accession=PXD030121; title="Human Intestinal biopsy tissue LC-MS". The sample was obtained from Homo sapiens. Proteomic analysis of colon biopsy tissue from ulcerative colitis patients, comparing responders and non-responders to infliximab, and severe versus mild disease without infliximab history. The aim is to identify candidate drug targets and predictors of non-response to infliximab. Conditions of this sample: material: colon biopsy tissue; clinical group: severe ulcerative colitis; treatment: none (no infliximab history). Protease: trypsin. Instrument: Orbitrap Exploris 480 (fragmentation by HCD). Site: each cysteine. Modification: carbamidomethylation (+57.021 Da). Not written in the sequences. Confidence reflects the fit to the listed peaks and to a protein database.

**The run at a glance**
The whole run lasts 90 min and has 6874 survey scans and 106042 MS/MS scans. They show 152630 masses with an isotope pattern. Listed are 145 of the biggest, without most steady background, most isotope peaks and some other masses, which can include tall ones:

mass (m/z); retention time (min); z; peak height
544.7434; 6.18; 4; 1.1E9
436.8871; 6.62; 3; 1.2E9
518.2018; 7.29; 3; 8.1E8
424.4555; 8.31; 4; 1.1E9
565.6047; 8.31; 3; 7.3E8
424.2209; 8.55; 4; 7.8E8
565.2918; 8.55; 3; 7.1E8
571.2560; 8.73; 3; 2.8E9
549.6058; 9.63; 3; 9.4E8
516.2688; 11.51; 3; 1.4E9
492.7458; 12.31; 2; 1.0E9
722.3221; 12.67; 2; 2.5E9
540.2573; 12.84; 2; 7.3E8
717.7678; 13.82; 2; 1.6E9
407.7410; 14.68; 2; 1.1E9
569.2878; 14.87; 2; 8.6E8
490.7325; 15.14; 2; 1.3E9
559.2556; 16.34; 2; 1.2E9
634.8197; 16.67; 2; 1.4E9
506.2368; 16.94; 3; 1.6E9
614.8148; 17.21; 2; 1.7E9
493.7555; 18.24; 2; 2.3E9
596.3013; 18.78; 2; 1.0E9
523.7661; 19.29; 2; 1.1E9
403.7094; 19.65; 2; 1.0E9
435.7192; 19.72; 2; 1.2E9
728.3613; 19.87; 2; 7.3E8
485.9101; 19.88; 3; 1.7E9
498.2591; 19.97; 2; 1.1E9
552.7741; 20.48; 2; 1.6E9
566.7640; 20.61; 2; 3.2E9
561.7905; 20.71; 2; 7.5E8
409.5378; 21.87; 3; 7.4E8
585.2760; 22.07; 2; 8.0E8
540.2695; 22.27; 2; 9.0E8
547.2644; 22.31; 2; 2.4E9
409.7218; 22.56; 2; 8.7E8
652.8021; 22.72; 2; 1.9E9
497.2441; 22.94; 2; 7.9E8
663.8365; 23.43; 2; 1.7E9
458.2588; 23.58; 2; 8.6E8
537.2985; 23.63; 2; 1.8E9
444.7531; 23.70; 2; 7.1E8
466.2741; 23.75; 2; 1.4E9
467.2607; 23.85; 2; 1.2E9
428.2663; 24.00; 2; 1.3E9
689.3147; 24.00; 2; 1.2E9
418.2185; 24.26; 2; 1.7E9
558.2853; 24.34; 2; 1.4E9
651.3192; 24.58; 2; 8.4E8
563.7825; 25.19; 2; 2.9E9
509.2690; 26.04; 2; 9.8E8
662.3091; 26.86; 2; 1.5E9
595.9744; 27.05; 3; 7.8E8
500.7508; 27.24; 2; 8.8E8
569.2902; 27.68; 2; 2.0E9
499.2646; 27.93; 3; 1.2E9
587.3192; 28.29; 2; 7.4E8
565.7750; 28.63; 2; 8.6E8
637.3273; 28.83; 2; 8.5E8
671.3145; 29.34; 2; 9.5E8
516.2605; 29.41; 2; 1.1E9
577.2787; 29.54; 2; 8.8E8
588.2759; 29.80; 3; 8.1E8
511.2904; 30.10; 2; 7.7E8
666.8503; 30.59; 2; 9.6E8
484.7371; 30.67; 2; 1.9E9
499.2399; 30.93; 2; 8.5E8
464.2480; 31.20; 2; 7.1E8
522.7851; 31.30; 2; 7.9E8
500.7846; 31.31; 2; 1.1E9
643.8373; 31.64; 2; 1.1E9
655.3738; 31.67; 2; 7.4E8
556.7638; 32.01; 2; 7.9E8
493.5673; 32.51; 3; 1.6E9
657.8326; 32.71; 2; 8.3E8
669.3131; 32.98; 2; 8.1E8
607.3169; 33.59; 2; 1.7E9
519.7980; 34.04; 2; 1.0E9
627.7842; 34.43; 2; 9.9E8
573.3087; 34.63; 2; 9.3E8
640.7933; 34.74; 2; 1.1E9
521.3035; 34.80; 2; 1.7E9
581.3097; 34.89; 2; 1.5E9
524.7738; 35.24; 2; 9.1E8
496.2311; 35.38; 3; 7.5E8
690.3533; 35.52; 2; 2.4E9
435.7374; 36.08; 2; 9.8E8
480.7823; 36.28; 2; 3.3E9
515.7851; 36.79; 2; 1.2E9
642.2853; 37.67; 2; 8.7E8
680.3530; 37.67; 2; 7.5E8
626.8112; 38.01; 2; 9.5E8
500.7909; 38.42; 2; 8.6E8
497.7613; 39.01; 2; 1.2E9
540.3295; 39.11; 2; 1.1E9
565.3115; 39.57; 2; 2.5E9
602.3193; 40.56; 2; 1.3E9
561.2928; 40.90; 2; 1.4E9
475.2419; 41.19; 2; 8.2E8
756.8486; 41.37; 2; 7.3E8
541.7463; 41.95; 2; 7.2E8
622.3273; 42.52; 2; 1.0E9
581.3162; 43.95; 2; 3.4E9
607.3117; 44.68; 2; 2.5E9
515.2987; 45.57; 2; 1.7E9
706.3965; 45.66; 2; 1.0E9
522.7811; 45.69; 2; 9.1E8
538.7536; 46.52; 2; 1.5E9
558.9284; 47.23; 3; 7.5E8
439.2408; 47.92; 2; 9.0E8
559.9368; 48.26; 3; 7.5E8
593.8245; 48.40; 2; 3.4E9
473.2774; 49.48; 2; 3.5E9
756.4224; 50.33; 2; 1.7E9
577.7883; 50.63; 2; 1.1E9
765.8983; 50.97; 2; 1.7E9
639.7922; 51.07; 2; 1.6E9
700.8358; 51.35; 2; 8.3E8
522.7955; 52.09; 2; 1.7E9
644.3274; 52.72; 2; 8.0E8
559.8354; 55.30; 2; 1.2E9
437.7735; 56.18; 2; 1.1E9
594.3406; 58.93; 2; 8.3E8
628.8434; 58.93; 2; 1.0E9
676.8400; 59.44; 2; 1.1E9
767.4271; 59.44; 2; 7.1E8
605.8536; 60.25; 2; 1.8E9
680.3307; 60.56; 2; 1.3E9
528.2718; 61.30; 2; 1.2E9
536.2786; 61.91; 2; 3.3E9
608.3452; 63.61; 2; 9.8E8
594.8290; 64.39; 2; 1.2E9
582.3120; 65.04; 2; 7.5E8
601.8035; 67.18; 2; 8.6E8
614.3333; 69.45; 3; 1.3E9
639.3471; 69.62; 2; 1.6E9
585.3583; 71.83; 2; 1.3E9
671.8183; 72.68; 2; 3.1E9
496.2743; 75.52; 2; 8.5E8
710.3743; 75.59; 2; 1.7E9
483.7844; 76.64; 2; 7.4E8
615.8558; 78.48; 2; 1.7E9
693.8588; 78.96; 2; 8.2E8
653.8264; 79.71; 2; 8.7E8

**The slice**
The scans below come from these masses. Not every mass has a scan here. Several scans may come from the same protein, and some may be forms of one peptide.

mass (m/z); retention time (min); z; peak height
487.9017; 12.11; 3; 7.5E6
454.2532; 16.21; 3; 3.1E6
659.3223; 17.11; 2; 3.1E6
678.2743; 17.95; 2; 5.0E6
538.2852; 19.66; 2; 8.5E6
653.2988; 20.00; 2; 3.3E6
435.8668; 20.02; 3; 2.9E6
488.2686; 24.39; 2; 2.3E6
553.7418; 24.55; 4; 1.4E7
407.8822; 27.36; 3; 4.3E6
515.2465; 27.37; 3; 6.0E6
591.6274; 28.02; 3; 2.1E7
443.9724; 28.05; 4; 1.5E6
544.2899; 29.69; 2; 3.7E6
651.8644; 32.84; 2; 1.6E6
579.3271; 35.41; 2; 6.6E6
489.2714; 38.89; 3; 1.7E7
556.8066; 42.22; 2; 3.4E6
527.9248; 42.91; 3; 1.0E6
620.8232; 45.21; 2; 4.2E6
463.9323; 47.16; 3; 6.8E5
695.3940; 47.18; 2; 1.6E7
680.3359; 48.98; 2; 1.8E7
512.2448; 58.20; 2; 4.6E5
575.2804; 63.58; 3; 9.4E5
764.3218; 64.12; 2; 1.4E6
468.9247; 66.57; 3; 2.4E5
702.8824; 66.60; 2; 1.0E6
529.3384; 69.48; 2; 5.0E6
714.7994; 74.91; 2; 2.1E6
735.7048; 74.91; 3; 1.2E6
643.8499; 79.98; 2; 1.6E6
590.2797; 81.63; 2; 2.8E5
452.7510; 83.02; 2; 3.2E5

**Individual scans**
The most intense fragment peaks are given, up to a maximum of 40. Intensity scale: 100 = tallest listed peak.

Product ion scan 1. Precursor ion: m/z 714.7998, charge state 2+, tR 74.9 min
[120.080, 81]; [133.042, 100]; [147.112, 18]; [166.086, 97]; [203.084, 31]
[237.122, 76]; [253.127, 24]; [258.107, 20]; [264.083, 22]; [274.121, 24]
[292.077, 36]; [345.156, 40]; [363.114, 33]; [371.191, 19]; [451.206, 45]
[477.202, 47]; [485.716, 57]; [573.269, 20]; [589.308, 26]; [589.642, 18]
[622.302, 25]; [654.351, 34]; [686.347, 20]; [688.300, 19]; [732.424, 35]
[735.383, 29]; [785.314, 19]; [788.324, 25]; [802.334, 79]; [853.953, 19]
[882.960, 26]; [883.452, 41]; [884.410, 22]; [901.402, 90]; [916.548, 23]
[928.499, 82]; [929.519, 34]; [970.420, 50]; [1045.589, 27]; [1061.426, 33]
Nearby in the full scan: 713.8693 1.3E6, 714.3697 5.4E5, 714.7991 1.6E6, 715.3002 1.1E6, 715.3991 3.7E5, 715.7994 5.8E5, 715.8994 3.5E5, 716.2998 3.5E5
Marked peaks:
120.08 → imm. F
133.04 → imm. C(cam)
166.09 → y1
237.12 → y2
274.12 → b2
345.16 → b3
363.11 → int(CMA)
573.27 → b5
688.30 → b6
785.31 → b7-NH3
802.33 → b7
901.40 → b8
1061.43 → b9
Likeliest peptide: ICALDDNVCMAF, probability 0.99
Source protein: Proteasome subunit alpha type-7 (PSMA7, O14818)

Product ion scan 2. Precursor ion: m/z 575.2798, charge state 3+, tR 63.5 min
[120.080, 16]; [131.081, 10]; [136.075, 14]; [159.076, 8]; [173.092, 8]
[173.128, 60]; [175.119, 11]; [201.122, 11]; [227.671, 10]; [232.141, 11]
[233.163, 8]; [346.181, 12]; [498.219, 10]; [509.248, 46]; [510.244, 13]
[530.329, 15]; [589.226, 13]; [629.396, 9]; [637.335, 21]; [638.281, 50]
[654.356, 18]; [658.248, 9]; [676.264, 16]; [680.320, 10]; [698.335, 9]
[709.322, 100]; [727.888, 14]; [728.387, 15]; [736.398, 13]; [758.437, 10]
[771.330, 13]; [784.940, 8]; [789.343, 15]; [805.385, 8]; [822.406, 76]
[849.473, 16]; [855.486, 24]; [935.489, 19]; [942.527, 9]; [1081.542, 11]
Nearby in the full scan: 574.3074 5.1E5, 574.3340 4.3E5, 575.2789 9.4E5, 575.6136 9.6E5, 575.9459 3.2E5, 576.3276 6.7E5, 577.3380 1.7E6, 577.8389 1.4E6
Marked peaks:
136.08 → imm. Y
173.13 → a2
175.12 → y1
201.12 → b2
232.14 → y2
346.18 → y3
498.22 → b5-H2O
509.25 → y4
638.28 → y5
658.25 → b6-H2O
676.26 → b6
709.32 → y6
771.33 → b7-H2O
789.34 → b7
805.39 → y7-NH3
822.41 → y7
935.49 → y8
Likeliest peptide: TVDEACLLLAEYNGR, probability 0.99
Source protein: Regulation of nuclear pre-mRNA domain-containing protein 1B (RPRD1B, Q9NQG5)

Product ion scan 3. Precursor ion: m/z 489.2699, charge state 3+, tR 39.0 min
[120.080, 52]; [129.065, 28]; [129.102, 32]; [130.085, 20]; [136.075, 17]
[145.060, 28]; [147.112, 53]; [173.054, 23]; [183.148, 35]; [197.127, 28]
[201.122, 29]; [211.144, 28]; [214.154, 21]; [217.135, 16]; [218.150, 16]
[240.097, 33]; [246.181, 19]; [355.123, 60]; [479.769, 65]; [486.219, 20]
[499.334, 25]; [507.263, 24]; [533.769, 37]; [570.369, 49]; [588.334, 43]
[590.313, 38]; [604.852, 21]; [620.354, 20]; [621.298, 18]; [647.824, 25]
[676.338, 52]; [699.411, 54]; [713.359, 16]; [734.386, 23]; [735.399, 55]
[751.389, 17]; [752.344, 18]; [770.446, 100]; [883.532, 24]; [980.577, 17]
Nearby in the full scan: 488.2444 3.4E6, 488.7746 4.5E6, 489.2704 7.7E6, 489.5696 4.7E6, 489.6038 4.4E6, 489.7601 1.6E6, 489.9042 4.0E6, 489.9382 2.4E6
Marked peaks:
129.10 → y1-H2O
130.09 → y1-NH3
147.11 → y1
240.10 → b2-H2O
355.12 → b3-H2O
486.22 → b4
499.33 → y4
570.37 → y5
604.85 → y11++
699.41 → y6
770.45 → y7
883.53 → y8
980.58 → y9
Likeliest peptide: EQDLPLAEAVRPK, probability 0.99
Source protein: Synapse-associated protein 1 (SYAP1, Q96A49)

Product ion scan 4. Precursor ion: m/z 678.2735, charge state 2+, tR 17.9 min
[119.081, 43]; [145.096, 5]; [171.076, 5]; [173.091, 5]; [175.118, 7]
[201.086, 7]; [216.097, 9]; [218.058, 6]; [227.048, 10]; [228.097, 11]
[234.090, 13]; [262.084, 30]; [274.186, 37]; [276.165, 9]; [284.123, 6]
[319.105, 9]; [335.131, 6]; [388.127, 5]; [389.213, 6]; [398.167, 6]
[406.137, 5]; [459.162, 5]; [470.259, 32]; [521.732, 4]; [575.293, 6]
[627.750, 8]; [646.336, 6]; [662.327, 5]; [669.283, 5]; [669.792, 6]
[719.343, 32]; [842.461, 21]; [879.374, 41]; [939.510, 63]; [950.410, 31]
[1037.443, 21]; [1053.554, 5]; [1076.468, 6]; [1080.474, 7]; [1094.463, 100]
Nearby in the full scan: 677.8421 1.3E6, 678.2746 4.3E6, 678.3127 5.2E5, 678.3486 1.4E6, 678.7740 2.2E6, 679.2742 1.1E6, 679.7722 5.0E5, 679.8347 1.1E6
Marked peaks:
175.12 → y1
216.10 → int(GSA)
218.06 → int(CG)
234.09 → a2
262.08 → b2
274.19 → y2
319.11 → b3
388.13 → b4-H2O
389.21 → y3
406.14 → b4
459.16 → b5-H2O
575.29 → y4
627.75 → y11++
662.33 → y5
719.34 → y6
879.37 → y7
950.41 → y8
1037.44 → y9
1094.46 → y10
Likeliest peptide: TCGSACGSWDVR, probability 0.99
Source protein: Resistin (RETN, Q9HD89)

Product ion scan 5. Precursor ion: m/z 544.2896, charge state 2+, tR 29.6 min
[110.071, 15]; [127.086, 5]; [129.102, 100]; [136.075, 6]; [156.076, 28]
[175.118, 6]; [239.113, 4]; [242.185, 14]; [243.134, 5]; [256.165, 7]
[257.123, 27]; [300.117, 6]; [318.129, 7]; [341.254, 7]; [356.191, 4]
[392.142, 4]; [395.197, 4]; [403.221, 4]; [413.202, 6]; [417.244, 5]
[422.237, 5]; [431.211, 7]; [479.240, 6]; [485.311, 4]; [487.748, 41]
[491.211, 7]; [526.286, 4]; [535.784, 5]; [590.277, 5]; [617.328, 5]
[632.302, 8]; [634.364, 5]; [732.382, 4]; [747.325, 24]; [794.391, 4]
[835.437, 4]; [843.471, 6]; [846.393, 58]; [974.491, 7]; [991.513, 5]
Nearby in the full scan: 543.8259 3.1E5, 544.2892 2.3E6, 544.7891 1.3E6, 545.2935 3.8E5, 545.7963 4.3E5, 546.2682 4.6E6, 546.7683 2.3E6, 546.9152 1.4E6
Marked peaks:
110.07 → imm. H
156.08 → y1
239.11 → y2-H2O
242.19 → b2
257.12 → y2
341.25 → b3
356.19 → y3
392.14 → int(DEF)
479.24 → y8-NH3++
487.75 → y8++
491.21 → int(VDEF)
535.78 → precursor-NH3++
632.30 → y5
732.38 → b6
747.33 → y6
846.39 → y7
974.49 → y8
Likeliest peptide: IKVDEFVTH, probability 0.99
Source protein: Alcohol dehydrogenase class-3 (ADH5, P11766)

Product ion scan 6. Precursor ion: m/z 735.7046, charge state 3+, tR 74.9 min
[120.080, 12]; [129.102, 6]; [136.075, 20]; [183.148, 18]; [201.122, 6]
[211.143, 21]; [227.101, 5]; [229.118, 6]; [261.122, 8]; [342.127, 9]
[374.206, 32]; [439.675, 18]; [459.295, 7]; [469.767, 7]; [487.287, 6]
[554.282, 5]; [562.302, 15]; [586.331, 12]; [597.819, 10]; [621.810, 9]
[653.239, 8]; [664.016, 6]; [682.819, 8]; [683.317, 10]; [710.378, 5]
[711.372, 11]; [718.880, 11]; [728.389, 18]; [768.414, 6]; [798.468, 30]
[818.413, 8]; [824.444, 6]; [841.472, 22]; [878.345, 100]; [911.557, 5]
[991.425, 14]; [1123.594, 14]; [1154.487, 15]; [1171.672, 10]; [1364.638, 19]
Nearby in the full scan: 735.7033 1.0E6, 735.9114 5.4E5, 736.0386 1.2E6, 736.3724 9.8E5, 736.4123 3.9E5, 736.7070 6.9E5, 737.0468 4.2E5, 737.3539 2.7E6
Marked peaks:
129.10 → y1-H2O
136.08 → imm. Y
183.15 → int(IP-CO)
201.12 → int(TV)
211.14 → int(IP)
374.21 → int(PLY)
439.68 → y7++
469.77 → b9++
487.29 → int(IPLY)
653.24 → y5
682.82 → y11++
683.32 → y11++ iso1
710.38 → b7-H2O
711.37 → b7-NH3
728.39 → b7
768.41 → b14-NH3++
824.44 → b8-NH3
841.47 → b8
878.35 → y7
991.43 → y8
1154.49 → y9
1364.64 → y11
Likeliest peptide: LK[Carbamyl]AGDTVIPLYIPQCGECK, probability 0.25; [Carbamyl]-LKAGDTVIPLYIPQCGECK, probability 0.10
The site of the modification is ambiguous.
Source protein: Alcohol dehydrogenase class-3 (ADH5, P11766), if the peptide is right

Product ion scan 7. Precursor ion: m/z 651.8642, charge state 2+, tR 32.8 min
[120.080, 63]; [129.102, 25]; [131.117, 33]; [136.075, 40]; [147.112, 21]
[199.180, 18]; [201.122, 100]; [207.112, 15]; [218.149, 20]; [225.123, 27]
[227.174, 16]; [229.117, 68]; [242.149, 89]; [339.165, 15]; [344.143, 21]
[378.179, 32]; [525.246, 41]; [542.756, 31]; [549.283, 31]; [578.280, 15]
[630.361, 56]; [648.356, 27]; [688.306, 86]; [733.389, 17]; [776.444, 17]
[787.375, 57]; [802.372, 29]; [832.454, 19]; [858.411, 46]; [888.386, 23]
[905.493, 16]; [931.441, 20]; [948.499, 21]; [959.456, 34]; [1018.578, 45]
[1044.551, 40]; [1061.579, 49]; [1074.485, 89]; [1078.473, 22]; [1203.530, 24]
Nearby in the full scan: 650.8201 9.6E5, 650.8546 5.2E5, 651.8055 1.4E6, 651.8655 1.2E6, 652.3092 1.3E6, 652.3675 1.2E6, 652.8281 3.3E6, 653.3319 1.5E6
Marked peaks:
129.10 → y1-H2O
147.11 → y1
201.12 → y2-NH3
218.15 → y2
225.12 → b2-NH3
242.15 → b2
549.28 → y5
648.36 → y6
948.50 → y8
1044.55 → y9-NH3
1061.58 → y9
Likeliest peptide: LQLEK[Carbamyl]VTTEAK, probability 0.75
Source protein: Myosin-9 (MYH9, P35579) (or a close relative), if the peptide is right

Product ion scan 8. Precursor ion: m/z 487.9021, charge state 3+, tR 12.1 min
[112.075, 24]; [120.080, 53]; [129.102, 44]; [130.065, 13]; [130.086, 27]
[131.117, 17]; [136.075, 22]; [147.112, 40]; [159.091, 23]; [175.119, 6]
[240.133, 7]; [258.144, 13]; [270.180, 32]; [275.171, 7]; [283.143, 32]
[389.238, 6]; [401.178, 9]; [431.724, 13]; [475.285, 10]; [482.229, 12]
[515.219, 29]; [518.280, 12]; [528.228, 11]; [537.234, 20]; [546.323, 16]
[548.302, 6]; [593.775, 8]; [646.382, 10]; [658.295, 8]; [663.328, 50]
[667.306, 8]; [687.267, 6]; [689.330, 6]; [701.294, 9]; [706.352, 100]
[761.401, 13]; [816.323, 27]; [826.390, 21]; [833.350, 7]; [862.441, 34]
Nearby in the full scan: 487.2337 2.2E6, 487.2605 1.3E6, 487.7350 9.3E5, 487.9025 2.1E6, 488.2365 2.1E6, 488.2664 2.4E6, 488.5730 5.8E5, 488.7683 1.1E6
Marked peaks:
129.10 → y1-H2O
130.09 → y1-NH3
147.11 → y1
159.09 → imm. W
258.14 → y2-H2O
389.24 → y3
401.18 → b3
482.23 → precursor-NH3+++
515.22 → b4
518.28 → y4
528.23 → b8-H2O++
537.23 → b8++
593.78 → b9++
658.30 → b10++
701.29 → b5
761.40 → y6
816.32 → b6
Likeliest peptide: RDENWDKEIEK, probability 0.99
Source protein: Synapse-associated protein 1 (SYAP1, Q96A49)

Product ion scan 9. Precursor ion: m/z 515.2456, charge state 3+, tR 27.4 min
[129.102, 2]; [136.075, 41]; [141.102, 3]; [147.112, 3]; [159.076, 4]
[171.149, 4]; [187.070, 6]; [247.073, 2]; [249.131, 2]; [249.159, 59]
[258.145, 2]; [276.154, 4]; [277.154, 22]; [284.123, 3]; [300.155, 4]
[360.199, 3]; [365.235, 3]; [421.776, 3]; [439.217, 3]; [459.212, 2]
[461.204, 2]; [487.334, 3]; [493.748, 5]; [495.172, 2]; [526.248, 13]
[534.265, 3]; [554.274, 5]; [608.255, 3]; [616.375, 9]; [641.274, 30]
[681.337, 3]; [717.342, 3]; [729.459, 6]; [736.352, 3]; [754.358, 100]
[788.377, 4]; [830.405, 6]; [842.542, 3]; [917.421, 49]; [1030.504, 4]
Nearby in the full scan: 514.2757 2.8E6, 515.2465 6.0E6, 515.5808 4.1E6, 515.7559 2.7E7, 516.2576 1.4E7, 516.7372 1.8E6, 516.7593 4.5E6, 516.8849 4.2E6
Marked peaks:
136.08 → imm. Y
141.10 → a2
249.13 → y4++
284.12 → b3
360.20 → y3
459.21 → y8++
554.27 → y5
717.34 → y6
788.38 → y7
917.42 → y8
1030.50 → y9
Likeliest peptide: PADMVIEAYGHGQR, probability 0.99
Source protein: Pyridoxal phosphate homeostasis protein (PLPBP, O94903)

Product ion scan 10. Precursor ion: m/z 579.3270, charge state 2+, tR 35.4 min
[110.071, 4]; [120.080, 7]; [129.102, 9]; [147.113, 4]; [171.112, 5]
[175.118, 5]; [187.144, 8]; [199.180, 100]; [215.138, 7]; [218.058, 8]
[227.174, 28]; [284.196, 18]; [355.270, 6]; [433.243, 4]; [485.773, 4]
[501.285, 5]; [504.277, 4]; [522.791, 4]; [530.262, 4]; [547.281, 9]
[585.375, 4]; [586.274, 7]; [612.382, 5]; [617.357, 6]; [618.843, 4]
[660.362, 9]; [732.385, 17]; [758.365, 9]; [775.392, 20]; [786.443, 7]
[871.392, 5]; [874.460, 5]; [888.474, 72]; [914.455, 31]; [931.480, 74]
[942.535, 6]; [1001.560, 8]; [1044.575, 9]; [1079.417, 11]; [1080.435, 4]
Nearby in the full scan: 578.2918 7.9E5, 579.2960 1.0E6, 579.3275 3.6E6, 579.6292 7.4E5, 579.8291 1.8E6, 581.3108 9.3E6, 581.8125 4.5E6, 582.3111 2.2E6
Marked peaks:
129.10 → y1-H2O
147.11 → y1
171.11 → int(IG)
199.18 → a2
227.17 → b2
284.20 → b3
433.24 → y3
522.79 → y9++
530.26 → y4-NH3
547.28 → y4
660.36 → y5
758.37 → y6-NH3
775.39 → y6
874.46 → y7
914.46 → y8-NH3
931.48 → y8
1044.58 → y9
Likeliest peptide: IIGVDINK[Carbamyl]DK, probability 0.90
Source protein: Alcohol dehydrogenase class-3 (ADH5, P11766)

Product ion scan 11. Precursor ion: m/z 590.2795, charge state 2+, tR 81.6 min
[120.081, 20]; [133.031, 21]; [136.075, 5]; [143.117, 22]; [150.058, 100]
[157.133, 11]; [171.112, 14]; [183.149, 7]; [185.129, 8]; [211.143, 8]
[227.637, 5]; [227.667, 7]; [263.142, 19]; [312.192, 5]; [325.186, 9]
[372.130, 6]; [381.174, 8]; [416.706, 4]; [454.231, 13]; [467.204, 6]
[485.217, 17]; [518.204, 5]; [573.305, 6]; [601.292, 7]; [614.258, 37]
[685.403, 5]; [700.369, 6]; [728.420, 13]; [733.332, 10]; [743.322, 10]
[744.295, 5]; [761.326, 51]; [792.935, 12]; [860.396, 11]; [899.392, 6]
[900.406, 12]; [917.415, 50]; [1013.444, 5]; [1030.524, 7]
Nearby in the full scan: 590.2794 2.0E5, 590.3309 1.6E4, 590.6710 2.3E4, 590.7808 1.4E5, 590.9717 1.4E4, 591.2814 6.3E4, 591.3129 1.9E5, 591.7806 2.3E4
Marked peaks:
120.08 → imm. F
143.12 → int(GL-CO)
150.06 → y1
171.11 → int(GL)
263.14 → y2
325.19 → int(PNL)
372.13 → b3
454.23 → int(PNLE)
467.20 → b4-H2O
485.22 → b4
601.29 → int(PNLEF)
614.26 → b5
700.37 → int(PNLEFV)
733.33 → a6
743.32 → b6-H2O
744.30 → b6-NH3
761.33 → b6
860.40 → b7
917.42 → b8
Likeliest peptide: CPNLEFVGLM, probability 0.99
Source protein: Pyridoxal phosphate homeostasis protein (PLPBP, O94903)

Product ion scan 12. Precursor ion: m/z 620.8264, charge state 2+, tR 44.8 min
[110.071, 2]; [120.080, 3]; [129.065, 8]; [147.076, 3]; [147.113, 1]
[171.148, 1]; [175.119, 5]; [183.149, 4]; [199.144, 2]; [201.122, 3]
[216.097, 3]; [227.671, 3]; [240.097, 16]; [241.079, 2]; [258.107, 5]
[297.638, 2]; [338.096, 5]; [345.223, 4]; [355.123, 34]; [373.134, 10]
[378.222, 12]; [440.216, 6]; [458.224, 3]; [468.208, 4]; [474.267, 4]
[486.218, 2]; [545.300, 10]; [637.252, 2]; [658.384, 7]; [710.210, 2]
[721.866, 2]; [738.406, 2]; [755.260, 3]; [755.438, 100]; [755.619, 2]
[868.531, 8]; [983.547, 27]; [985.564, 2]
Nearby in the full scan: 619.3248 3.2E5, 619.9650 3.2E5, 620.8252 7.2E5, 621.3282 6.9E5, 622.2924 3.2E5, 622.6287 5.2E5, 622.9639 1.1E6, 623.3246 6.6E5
Against scan 3, the neutral mass is about 225.15 Da lighter. The peaks in common include scan 3's b4. Moved by the same mass: that scan's y5 to 345.22 (y3 here), y6 to 474.27 (y4 here), y7 to 545.30 (y5 here), y8 to 658.38 (y6 here), y9 to 755.44 (y7 here).
Marked peaks:
175.12 → y1
240.10 → b2-H2O
241.08 → b2-NH3
258.11 → b2
345.22 → y3
355.12 → b3-H2O
373.13 → b3
378.22 → y7++
458.22 → a4
468.21 → b4-H2O
474.27 → y4
486.22 → b4
545.30 → y5
658.38 → y6
738.41 → y7-NH3
755.44 → y7
868.53 → y8
983.55 → y9
Likeliest peptide: EQDLPLAEAVR, probability 0.99
Source protein: Synapse-associated protein 1 (SYAP1, Q96A49)

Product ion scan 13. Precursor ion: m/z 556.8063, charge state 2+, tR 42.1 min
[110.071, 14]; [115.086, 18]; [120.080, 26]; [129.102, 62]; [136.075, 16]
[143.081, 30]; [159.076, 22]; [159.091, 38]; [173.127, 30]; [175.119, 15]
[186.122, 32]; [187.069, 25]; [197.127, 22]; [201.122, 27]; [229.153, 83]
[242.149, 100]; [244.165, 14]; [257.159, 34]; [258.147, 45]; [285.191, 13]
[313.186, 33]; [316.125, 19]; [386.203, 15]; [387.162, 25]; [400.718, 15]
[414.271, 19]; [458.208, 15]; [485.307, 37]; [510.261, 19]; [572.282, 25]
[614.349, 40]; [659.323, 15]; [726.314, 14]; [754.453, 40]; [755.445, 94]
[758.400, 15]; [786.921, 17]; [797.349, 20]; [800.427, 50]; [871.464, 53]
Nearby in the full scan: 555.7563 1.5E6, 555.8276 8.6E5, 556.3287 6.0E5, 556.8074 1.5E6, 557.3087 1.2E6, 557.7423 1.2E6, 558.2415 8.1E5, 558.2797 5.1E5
Marked peaks:
115.09 → a2
143.08 → b2
159.09 → imm. W
186.12 → int(GK)
229.15 → y2
242.15 → b3
257.16 → int(AGK)
285.19 → a4
313.19 → b4
386.20 → int(EAGK)
387.16 → int(AWE)
400.72 → y7++
414.27 → y4
485.31 → y5
614.35 → y6
800.43 → y7
871.46 → y8
Likeliest peptide: AAVAWEAGKPL, probability 0.99
Source protein: Alcohol dehydrogenase class-3 (ADH5, P11766)

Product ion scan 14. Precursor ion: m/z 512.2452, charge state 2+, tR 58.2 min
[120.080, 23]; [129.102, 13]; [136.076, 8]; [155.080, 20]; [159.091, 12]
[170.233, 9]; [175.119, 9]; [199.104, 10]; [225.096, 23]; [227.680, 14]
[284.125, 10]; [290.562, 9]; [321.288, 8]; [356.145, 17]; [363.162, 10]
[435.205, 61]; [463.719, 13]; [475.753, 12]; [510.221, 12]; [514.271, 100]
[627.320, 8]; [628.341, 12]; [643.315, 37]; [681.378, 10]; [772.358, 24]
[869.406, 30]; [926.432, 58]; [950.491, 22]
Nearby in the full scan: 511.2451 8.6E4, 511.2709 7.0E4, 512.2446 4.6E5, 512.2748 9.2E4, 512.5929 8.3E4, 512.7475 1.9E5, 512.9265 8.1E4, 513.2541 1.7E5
Marked peaks:
155.08 → b2
175.12 → y1
284.13 → int(GPE)
356.15 → int(PEE)
363.16 → b4-H2O
435.21 → y8++
463.72 → y9++
510.22 → b5
514.27 → y5
643.32 → y6
772.36 → y7
869.41 → y8
926.43 → y9
Likeliest peptide: PGPEEPGGQR, probability 0.99
Source protein: Nestin (NES, P48681)

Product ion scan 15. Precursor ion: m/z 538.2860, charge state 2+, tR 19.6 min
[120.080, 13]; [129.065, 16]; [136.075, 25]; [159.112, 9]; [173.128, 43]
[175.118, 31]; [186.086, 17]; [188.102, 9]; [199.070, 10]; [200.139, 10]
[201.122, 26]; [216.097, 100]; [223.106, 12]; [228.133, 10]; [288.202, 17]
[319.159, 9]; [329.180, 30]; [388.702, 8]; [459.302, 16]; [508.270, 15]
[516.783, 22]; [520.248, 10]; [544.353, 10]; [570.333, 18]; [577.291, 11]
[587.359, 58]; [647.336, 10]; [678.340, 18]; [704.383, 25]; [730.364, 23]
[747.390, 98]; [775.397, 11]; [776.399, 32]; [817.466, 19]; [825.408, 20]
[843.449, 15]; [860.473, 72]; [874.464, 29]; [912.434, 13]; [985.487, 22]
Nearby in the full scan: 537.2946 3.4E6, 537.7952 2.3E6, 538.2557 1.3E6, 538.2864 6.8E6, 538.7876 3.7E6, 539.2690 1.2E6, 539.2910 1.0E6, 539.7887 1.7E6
Marked peaks:
175.12 → y1
188.10 → a2
199.07 → b2-NH3
200.14 → int(NL-CO)
216.10 → b2
228.13 → int(NL)
288.20 → y2
329.18 → b3
459.30 → y3
570.33 → y4-NH3
587.36 → y4
730.36 → y5-NH3
747.39 → y5
843.45 → y6-NH3
860.47 → y6
Likeliest peptide: TNLCQK[Carbamyl]IR, probability 0.90
Source protein: Alcohol dehydrogenase class-3 (ADH5, P11766)

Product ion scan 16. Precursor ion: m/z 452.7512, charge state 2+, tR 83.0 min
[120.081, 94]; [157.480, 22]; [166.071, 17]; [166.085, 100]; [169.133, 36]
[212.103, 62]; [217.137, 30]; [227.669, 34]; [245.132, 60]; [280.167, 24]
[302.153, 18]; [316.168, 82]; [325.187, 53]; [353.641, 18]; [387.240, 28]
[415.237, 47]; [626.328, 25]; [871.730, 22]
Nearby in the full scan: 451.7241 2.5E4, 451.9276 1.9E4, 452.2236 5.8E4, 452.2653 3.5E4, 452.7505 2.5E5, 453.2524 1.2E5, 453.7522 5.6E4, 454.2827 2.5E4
Marked peaks:
120.08 → imm. F
166.09 → y1
212.10 → int(PN)
217.14 → a2
245.13 → b2
302.15 → int(MAV)
316.17 → b3
325.19 → int(PNL)
387.24 → a4
415.24 → b4
626.33 → b6
Likeliest peptide: LMAVPNLF, probability 0.99
Source protein: Pyridoxal phosphate homeostasis protein (PLPBP, O94903)

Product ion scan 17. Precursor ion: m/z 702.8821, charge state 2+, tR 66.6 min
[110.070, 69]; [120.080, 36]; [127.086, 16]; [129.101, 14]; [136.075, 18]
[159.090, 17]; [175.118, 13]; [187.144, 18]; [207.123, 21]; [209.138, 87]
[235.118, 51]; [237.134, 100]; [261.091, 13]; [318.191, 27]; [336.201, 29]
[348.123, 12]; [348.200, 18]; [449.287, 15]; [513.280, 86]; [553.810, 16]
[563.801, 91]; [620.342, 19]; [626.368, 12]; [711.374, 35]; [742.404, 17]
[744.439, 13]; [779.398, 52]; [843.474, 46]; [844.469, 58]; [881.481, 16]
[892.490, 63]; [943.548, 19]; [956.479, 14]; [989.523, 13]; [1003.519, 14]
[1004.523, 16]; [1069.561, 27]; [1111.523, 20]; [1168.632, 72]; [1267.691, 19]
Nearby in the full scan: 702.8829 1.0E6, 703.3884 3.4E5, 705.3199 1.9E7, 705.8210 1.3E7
Marked peaks:
110.07 → imm. H
120.08 → imm. F
207.12 → int(PH-CO)
209.14 → a2
235.12 → int(PH)
237.13 → b2
318.19 → b3-H2O
336.20 → b3
348.20 → int(IPH)
449.29 → b4
513.28 → y4
563.80 → b10++
620.34 → b11++
626.37 → y5
779.40 → b7
892.49 → b8
956.48 → y8
1069.56 → y9
1168.63 → y10
1267.69 → y11
Likeliest peptide: HVVLSQDIPHIF, probability 0.99
Source protein: Prolow-density lipoprotein receptor-related protein 1 (LRP1, Q07954)

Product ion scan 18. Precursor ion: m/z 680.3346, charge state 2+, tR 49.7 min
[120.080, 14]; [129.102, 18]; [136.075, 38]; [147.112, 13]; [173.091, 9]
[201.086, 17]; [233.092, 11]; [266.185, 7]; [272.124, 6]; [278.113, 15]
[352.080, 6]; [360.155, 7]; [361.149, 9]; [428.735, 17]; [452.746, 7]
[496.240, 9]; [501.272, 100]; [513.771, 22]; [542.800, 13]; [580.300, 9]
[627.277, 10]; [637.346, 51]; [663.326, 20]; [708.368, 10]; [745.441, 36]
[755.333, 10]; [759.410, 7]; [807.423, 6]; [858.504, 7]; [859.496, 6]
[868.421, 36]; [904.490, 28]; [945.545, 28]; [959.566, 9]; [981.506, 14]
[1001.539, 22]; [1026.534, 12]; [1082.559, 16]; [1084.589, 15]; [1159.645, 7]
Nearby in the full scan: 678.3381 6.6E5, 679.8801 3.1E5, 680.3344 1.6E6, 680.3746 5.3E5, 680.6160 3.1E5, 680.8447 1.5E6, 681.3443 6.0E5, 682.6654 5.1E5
Marked peaks:
129.10 → y1-H2O
136.08 → imm. Y
147.11 → y1
278.11 → b2
361.15 → b3-H2O
496.24 → y4
627.28 → y5
755.33 → y6
868.42 → y7
981.51 → y8
1082.56 → y9
Likeliest peptide: YNTILQMYGEK, probability 0.99
Source protein: TATA element modulatory factor (TMF1, P82094)

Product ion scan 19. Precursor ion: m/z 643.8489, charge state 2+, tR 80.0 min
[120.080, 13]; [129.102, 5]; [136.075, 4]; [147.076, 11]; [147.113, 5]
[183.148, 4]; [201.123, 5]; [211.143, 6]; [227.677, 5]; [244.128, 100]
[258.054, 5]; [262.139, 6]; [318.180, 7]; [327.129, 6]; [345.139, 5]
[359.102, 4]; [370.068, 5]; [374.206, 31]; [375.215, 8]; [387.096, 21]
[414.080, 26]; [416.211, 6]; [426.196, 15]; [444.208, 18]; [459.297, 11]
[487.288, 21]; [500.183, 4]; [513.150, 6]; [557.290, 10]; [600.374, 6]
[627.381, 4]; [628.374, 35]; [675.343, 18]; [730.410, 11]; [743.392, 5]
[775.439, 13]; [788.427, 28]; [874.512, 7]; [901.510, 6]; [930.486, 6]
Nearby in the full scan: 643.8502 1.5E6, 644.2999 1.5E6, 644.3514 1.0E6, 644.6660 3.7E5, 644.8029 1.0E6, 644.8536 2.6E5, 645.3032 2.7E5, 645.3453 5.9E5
Marked peaks:
136.08 → imm. Y
147.08 → y1
244.13 → y2
327.13 → b4-H2O
345.14 → b4
374.21 → int(PLY)
416.21 → a5
426.20 → b5-H2O
444.21 → b5
487.29 → int(IPLY)
557.29 → b6
730.41 → y6
930.49 → b9
Likeliest peptide: AGDTVIPLYIPQ, probability 0.99
Source protein: Alcohol dehydrogenase class-3 (ADH5, P11766)

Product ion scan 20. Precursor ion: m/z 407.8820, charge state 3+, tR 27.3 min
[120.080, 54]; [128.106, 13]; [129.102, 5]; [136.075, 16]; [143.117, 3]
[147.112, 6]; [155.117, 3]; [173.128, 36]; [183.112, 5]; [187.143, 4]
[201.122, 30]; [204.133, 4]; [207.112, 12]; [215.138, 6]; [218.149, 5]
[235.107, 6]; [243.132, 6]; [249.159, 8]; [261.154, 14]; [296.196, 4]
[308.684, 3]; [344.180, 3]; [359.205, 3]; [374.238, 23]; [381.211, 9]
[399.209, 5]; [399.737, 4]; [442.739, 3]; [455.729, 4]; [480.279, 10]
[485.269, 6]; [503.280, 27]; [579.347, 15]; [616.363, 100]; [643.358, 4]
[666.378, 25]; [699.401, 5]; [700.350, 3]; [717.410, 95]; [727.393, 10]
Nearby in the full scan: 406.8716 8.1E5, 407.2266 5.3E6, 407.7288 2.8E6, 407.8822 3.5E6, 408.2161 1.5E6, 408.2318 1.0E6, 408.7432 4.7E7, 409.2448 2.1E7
Marked peaks: no assignments
Likeliest peptide: unknown

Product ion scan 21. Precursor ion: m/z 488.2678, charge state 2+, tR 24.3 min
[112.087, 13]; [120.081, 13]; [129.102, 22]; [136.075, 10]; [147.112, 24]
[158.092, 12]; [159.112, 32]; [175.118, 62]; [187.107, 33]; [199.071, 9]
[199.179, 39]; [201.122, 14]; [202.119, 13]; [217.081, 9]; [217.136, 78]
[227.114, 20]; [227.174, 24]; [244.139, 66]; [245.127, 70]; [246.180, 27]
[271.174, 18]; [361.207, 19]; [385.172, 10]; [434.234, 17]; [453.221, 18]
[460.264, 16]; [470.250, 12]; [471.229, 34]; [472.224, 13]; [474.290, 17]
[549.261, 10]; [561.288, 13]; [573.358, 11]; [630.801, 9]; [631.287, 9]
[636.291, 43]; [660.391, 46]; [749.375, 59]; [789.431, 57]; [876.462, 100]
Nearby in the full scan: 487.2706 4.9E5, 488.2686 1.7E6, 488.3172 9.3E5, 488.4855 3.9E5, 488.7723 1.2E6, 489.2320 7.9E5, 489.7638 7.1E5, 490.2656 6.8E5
Marked peaks:
129.10 → y1-H2O
147.11 → y1
159.11 → a2
187.11 → b2
246.18 → y2
361.21 → y3
385.17 → b4-H2O
474.29 → y4
573.36 → y5
660.39 → y6
789.43 → y7
876.46 → y8
Likeliest peptide: VSESVIDVK, probability 0.99
Source protein: TATA element modulatory factor (TMF1, P82094)

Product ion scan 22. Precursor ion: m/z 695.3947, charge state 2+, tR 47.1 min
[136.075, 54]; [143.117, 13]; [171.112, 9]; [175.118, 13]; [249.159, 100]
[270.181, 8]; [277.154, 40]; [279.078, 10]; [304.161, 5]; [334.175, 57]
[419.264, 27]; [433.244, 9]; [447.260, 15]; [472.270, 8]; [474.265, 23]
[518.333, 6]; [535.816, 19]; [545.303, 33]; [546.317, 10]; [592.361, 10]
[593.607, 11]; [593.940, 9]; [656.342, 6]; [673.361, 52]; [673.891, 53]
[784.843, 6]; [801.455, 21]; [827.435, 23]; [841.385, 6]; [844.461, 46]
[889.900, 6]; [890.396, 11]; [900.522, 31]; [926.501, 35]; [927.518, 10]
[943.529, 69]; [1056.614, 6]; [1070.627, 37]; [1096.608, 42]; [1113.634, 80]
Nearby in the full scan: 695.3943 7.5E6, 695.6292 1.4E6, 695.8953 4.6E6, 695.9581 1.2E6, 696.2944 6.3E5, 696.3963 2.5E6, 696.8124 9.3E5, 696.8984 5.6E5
Marked peaks:
136.08 → imm. Y
143.12 → int(IG-CO)
171.11 → int(IG)
175.12 → y1
249.16 → a2
270.18 → int(GIV)
277.15 → b2
304.16 → y2
334.18 → b3
419.26 → a4
447.26 → b4
472.27 → y8++
474.27 → y4
545.30 → y5
673.36 → y6
827.44 → y7-NH3
844.46 → y7
926.50 → y8-NH3
943.53 → y8
1056.61 → y9
1096.61 → y10-NH3
1113.63 → y10
Likeliest peptide: YIGIVK[Carbamyl]QAGLER, probability 0.90
Source protein: Heterogeneous nuclear ribonucleoprotein F (HNRNPF, P52597)

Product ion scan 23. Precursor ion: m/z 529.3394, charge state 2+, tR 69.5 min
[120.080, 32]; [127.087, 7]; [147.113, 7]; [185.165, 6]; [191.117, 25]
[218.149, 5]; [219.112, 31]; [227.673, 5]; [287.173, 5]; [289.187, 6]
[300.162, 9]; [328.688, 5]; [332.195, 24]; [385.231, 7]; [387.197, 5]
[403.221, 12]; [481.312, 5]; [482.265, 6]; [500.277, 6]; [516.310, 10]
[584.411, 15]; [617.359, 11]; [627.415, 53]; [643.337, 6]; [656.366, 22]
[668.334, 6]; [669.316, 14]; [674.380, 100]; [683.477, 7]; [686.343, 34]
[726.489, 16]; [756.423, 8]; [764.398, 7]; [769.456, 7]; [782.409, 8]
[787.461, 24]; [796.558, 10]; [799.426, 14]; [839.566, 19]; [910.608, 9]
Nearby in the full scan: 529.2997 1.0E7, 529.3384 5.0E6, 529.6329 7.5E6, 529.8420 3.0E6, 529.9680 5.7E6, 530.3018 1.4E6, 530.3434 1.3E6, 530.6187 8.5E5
Marked peaks:
120.08 → imm. F
147.11 → y1
191.12 → a2
219.11 → b2
332.20 → b3
481.31 → int(LVPK[Carbamyl])
627.42 → y5
726.49 → y6
839.57 → y7
910.61 → y8
Likeliest peptide: FALVPK[Carbamyl]LVK, probability 0.45; FALVPKLVK[Carbamyl], probability 0.40
The site of the modification is ambiguous.
Source protein: Synapse-associated protein 1 (SYAP1, Q96A49)

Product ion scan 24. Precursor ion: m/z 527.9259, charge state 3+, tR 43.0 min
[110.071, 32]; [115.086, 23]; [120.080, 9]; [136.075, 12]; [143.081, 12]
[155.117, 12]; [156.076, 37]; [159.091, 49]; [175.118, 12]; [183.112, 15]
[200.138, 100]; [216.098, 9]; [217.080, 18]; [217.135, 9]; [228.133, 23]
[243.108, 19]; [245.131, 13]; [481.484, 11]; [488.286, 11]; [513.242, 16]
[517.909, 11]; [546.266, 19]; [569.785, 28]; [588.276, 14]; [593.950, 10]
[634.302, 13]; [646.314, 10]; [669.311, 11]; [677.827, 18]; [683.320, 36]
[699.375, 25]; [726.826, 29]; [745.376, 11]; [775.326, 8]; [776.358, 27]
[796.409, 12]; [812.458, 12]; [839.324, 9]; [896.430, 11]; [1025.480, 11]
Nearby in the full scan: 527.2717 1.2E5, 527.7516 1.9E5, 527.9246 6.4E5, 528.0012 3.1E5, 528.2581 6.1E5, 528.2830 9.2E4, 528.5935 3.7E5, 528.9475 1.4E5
Marked peaks:
110.07 → imm. H
120.08 → imm. F
156.08 → y1
200.14 → a2
217.08 → int(SE)
228.13 → b2
243.11 → y2
513.24 → y9++
546.27 → y5
569.79 → y10++
634.30 → y11++
669.31 → b6-NH3
677.83 → y12++
683.32 → y6
896.43 → y8
1025.48 → y9
Likeliest peptide: NLSEIENVHGFVSH, probability 0.99
Source protein: Disks large homolog 1 (DLG1, Q12959)

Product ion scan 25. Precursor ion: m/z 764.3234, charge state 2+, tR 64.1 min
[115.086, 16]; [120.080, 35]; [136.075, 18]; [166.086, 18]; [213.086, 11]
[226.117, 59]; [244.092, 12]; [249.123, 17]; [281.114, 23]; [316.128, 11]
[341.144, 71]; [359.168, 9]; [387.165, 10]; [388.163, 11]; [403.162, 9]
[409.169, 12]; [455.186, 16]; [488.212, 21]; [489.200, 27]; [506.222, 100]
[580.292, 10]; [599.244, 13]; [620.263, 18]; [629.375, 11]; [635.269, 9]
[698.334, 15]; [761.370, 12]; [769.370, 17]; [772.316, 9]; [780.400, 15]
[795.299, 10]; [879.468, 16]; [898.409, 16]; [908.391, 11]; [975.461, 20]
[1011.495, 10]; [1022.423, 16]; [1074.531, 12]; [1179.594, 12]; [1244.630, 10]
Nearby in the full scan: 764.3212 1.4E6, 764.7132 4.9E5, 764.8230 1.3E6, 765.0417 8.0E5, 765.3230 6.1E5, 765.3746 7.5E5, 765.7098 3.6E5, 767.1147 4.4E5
Marked peaks:
120.08 → imm. F
166.09 → y1
226.12 → int(PQ)
244.09 → int(QD)
249.12 → a2
281.11 → y2
316.13 → b3-H2O
341.14 → int(PQD)
387.17 → b4-H2O
388.16 → int(CIN)
403.16 → int(ECI)
409.17 → y3
455.19 → int(NPQD)
488.21 → b5-H2O
489.20 → y4-NH3
506.22 → b5
620.26 → y5
635.27 → b6
795.30 → b7
908.39 → b8
1022.42 → b9
Likeliest peptide: EFGATECINPQDF, probability 0.99
Source protein: Alcohol dehydrogenase class-3 (ADH5, P11766)

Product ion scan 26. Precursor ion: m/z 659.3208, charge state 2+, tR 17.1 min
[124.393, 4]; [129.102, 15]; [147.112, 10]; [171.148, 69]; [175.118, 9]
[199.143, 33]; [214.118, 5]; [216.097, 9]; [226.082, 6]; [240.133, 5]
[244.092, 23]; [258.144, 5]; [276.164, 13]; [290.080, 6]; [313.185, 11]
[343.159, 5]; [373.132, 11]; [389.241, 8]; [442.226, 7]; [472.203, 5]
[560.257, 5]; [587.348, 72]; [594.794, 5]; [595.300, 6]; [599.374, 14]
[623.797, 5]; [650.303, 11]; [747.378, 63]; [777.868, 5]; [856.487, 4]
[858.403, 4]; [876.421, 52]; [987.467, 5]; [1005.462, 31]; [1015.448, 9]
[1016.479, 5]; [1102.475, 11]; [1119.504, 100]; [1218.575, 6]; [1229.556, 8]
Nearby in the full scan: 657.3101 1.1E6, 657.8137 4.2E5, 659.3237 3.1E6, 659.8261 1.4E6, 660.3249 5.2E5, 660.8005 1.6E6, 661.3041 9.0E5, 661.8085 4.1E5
Marked peaks:
171.15 → a2
175.12 → y1
199.14 → b2
214.12 → int(VN)
216.10 → int(NE-CO)
226.08 → int(NE-H2O)
244.09 → int(NE)
276.16 → y2
290.08 → int(EC)
313.19 → b3
343.16 → int(VNE)
373.13 → int(NEE)
442.23 → b4
472.20 → int(VNEE)
560.26 → y9++
587.35 → y5
747.38 → y6
858.40 → y7-H2O
876.42 → y7
1005.46 → y8
1102.48 → y9-NH3
1119.50 → y9
1218.58 → y10
Likeliest peptide: VVNEECPTITR, probability 0.90
Source protein: Adipocyte enhancer-binding protein 1 (AEBP1, Q8IUX7)

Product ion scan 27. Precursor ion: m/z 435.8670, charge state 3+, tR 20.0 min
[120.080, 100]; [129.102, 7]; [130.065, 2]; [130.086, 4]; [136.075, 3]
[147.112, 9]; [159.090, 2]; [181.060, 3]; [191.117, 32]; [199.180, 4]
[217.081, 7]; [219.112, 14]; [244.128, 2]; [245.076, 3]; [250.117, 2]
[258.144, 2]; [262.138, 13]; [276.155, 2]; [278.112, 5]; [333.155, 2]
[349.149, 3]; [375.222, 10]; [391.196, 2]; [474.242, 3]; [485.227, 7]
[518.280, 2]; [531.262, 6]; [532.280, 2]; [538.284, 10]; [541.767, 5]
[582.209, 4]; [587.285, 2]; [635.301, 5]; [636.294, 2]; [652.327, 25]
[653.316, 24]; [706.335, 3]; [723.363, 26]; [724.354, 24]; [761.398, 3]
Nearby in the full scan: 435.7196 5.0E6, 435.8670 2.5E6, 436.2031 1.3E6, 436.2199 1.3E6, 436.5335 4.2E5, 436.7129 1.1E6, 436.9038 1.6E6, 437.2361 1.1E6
Relative to scan 8, this peptide measures about 156.11 Da lighter. Shared peaks include that scan's y1, y4 and y6. Moved by the same mass: that scan's b3 to 245.08 (b2 here).
Marked peaks:
129.10 → y1-H2O
130.07 → y2-NH3++
130.09 → y1-NH3
147.11 → y1
159.09 → imm. W
217.08 → a2
245.08 → b2
258.14 → y2-H2O
276.16 → y2
474.24 → y7++
518.28 → y4
531.26 → y8++
761.40 → y6
Likeliest peptide: DENWDKEIEK, probability 0.90
Source protein: Synapse-associated protein 1 (SYAP1, Q96A49)
Another precursor seems to contribute: FANYIDK (2+, m/z 435.72): b2 219.11, y2 262.14, b3 333.16, y3 375.22, y4 538.28, y5 652.33, y6 723.36

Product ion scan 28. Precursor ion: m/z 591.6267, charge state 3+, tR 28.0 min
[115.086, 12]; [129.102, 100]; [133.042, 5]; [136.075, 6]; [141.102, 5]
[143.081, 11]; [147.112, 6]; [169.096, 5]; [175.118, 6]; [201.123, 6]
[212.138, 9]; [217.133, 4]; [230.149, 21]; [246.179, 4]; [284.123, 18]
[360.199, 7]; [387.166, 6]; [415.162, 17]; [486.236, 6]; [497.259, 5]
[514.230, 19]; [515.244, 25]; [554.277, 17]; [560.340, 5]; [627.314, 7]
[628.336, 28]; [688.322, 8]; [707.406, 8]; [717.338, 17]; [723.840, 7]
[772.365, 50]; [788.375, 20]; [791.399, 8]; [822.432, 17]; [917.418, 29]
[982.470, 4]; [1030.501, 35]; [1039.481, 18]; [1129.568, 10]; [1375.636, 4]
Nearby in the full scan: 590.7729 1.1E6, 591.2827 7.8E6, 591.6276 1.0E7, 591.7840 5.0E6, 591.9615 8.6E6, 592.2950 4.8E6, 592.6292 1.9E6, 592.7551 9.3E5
Against scan 9, this peptide measures about 229.14 Da heavier. Recurring here: scan 9's y3, y5, y6, y7, y8 and y9.
Marked peaks:
136.08 → imm. Y
141.10 → int(PA-CO)
169.10 → int(PA)
175.12 → y1
212.14 → b2-H2O
230.15 → b2
284.12 → int(PAD)
360.20 → y3
415.16 → int(PADM)
497.26 → y4
514.23 → int(PADMV)
515.24 → y14+++
554.28 → y5
627.31 → int(PADMVI)
688.32 → y12++
717.34 → y6
723.84 → y13++
772.37 → y14++
788.38 → y7
917.42 → y8
1030.50 → y9
1129.57 → y10
1375.64 → y12
Likeliest peptide: TKPADMVIEAYGHGQR, probability 0.99
Source protein: Pyridoxal phosphate homeostasis protein (PLPBP, O94903)
Another precursor seems to contribute: AAGCDFTNVVK (2+, m/z 591.28): b2 143.08, y1 147.11, y2 246.18, y5 560.34, y6 707.41, y7 822.43, y9 1039.48

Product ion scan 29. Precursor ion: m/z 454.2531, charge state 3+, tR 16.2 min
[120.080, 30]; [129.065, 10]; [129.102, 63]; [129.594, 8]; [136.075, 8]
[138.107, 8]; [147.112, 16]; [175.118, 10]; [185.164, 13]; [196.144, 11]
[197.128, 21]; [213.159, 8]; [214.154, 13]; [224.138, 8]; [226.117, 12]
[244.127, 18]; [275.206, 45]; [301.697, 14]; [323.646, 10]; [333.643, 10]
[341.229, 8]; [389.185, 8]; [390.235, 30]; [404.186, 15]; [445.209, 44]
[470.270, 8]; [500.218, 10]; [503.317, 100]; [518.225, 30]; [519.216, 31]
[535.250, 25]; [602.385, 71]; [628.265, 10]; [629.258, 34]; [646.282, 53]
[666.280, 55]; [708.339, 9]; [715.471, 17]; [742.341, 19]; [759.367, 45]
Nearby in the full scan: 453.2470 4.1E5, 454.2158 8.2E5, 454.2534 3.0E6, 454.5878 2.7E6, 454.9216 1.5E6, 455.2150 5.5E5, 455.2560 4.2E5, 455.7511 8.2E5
Marked peaks:
129.10 → y1-H2O
129.59 → y2-NH3++
138.11 → y2++
147.11 → y1
185.16 → int(LV-CO)
213.16 → int(LV)
244.13 → int(DK)
275.21 → y2
301.70 → y5++
323.65 → b5++
389.19 → b3
390.24 → y3
500.22 → b4-H2O
503.32 → y4
518.23 → b4
602.39 → y5
629.26 → b5-NH3
646.28 → b5
715.47 → y6
742.34 → b6-NH3
759.37 → b6
Likeliest peptide: KEMEQLVLDKK, probability 0.99
Source protein: Synapse-associated protein 1 (SYAP1, Q96A49)

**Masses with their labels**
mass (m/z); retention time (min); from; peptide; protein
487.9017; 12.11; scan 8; RDENWDKEIEK; SYAP1
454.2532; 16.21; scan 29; KEMEQLVLDKK; SYAP1
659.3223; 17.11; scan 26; VVNEECPTITR; AEBP1
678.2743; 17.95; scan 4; TCGSACGSWDVR; RETN
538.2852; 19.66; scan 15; TNLCQK[Carbamyl]IR; ADH5
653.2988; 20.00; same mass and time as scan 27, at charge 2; DENWDKEIEK; SYAP1
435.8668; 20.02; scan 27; DENWDKEIEK; SYAP1
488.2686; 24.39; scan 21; VSESVIDVK; TMF1
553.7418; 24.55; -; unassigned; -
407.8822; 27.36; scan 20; unassigned; -
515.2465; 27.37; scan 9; PADMVIEAYGHGQR; PLPBP
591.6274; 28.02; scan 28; TKPADMVIEAYGHGQR; PLPBP
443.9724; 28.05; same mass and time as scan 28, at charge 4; TKPADMVIEAYGHGQR; PLPBP
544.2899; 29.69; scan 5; IKVDEFVTH; ADH5
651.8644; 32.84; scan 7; LQLEK[Carbamyl]VTTEAK (uncertain); MYH9 (or a close relative), if the peptide is right
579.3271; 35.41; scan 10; IIGVDINK[Carbamyl]DK; ADH5
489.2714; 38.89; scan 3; EQDLPLAEAVRPK; SYAP1
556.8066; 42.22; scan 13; AAVAWEAGKPL; ADH5
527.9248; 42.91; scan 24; NLSEIENVHGFVSH; DLG1
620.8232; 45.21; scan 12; EQDLPLAEAVR; SYAP1
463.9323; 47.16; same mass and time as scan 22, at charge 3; YIGIVK[Carbamyl]QAGLER; HNRNPF
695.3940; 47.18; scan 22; YIGIVK[Carbamyl]QAGLER; HNRNPF
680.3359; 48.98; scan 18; YNTILQMYGEK; TMF1
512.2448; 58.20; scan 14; PGPEEPGGQR; NES
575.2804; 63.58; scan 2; TVDEACLLLAEYNGR; RPRD1B
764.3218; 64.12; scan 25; EFGATECINPQDF; ADH5
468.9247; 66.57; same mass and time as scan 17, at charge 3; HVVLSQDIPHIF; LRP1
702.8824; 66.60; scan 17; HVVLSQDIPHIF; LRP1
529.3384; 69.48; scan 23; FALVPK[Carbamyl]LVK (site uncertain); SYAP1
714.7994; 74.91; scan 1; ICALDDNVCMAF; PSMA7
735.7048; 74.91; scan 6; LK[Carbamyl]AGDTVIPLYIPQCGECK (only a guess); ADH5, if the peptide is right
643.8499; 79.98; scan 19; AGDTVIPLYIPQ; ADH5
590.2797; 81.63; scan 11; CPNLEFVGLM; PLPBP
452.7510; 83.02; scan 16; LMAVPNLF; PLPBP

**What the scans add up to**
- Scans 3, 8, 12, 23, 27 and 29: 6 peptides of Synapse-associated protein 1 (SYAP1, Q96A49). These scans cover residues 186-194, 235-247, 292-302 and 336-346 of its 352 residues.
- Scans 5, 10, 13, 15, 19 and 25: 6 peptides of Alcohol dehydrogenase class-3 (ADH5, P11766). These scans cover residues 10-20, 85-96, 108-115, 219-228, 234-246 and 340-348 of its 374 residues. Scan 6 may belong here too.
- Scans 9, 11, 16 and 28: 4 peptides of Pyridoxal phosphate homeostasis protein (PLPBP, O94903). These scans cover residues 48-63, 105-112 and 172-181 of its 275 residues.
- Scans 18 and 21: 2 peptides of TATA element modulatory factor (TMF1, P82094). These scans cover residues 196-204 and 1052-1062 of its 1093 residues.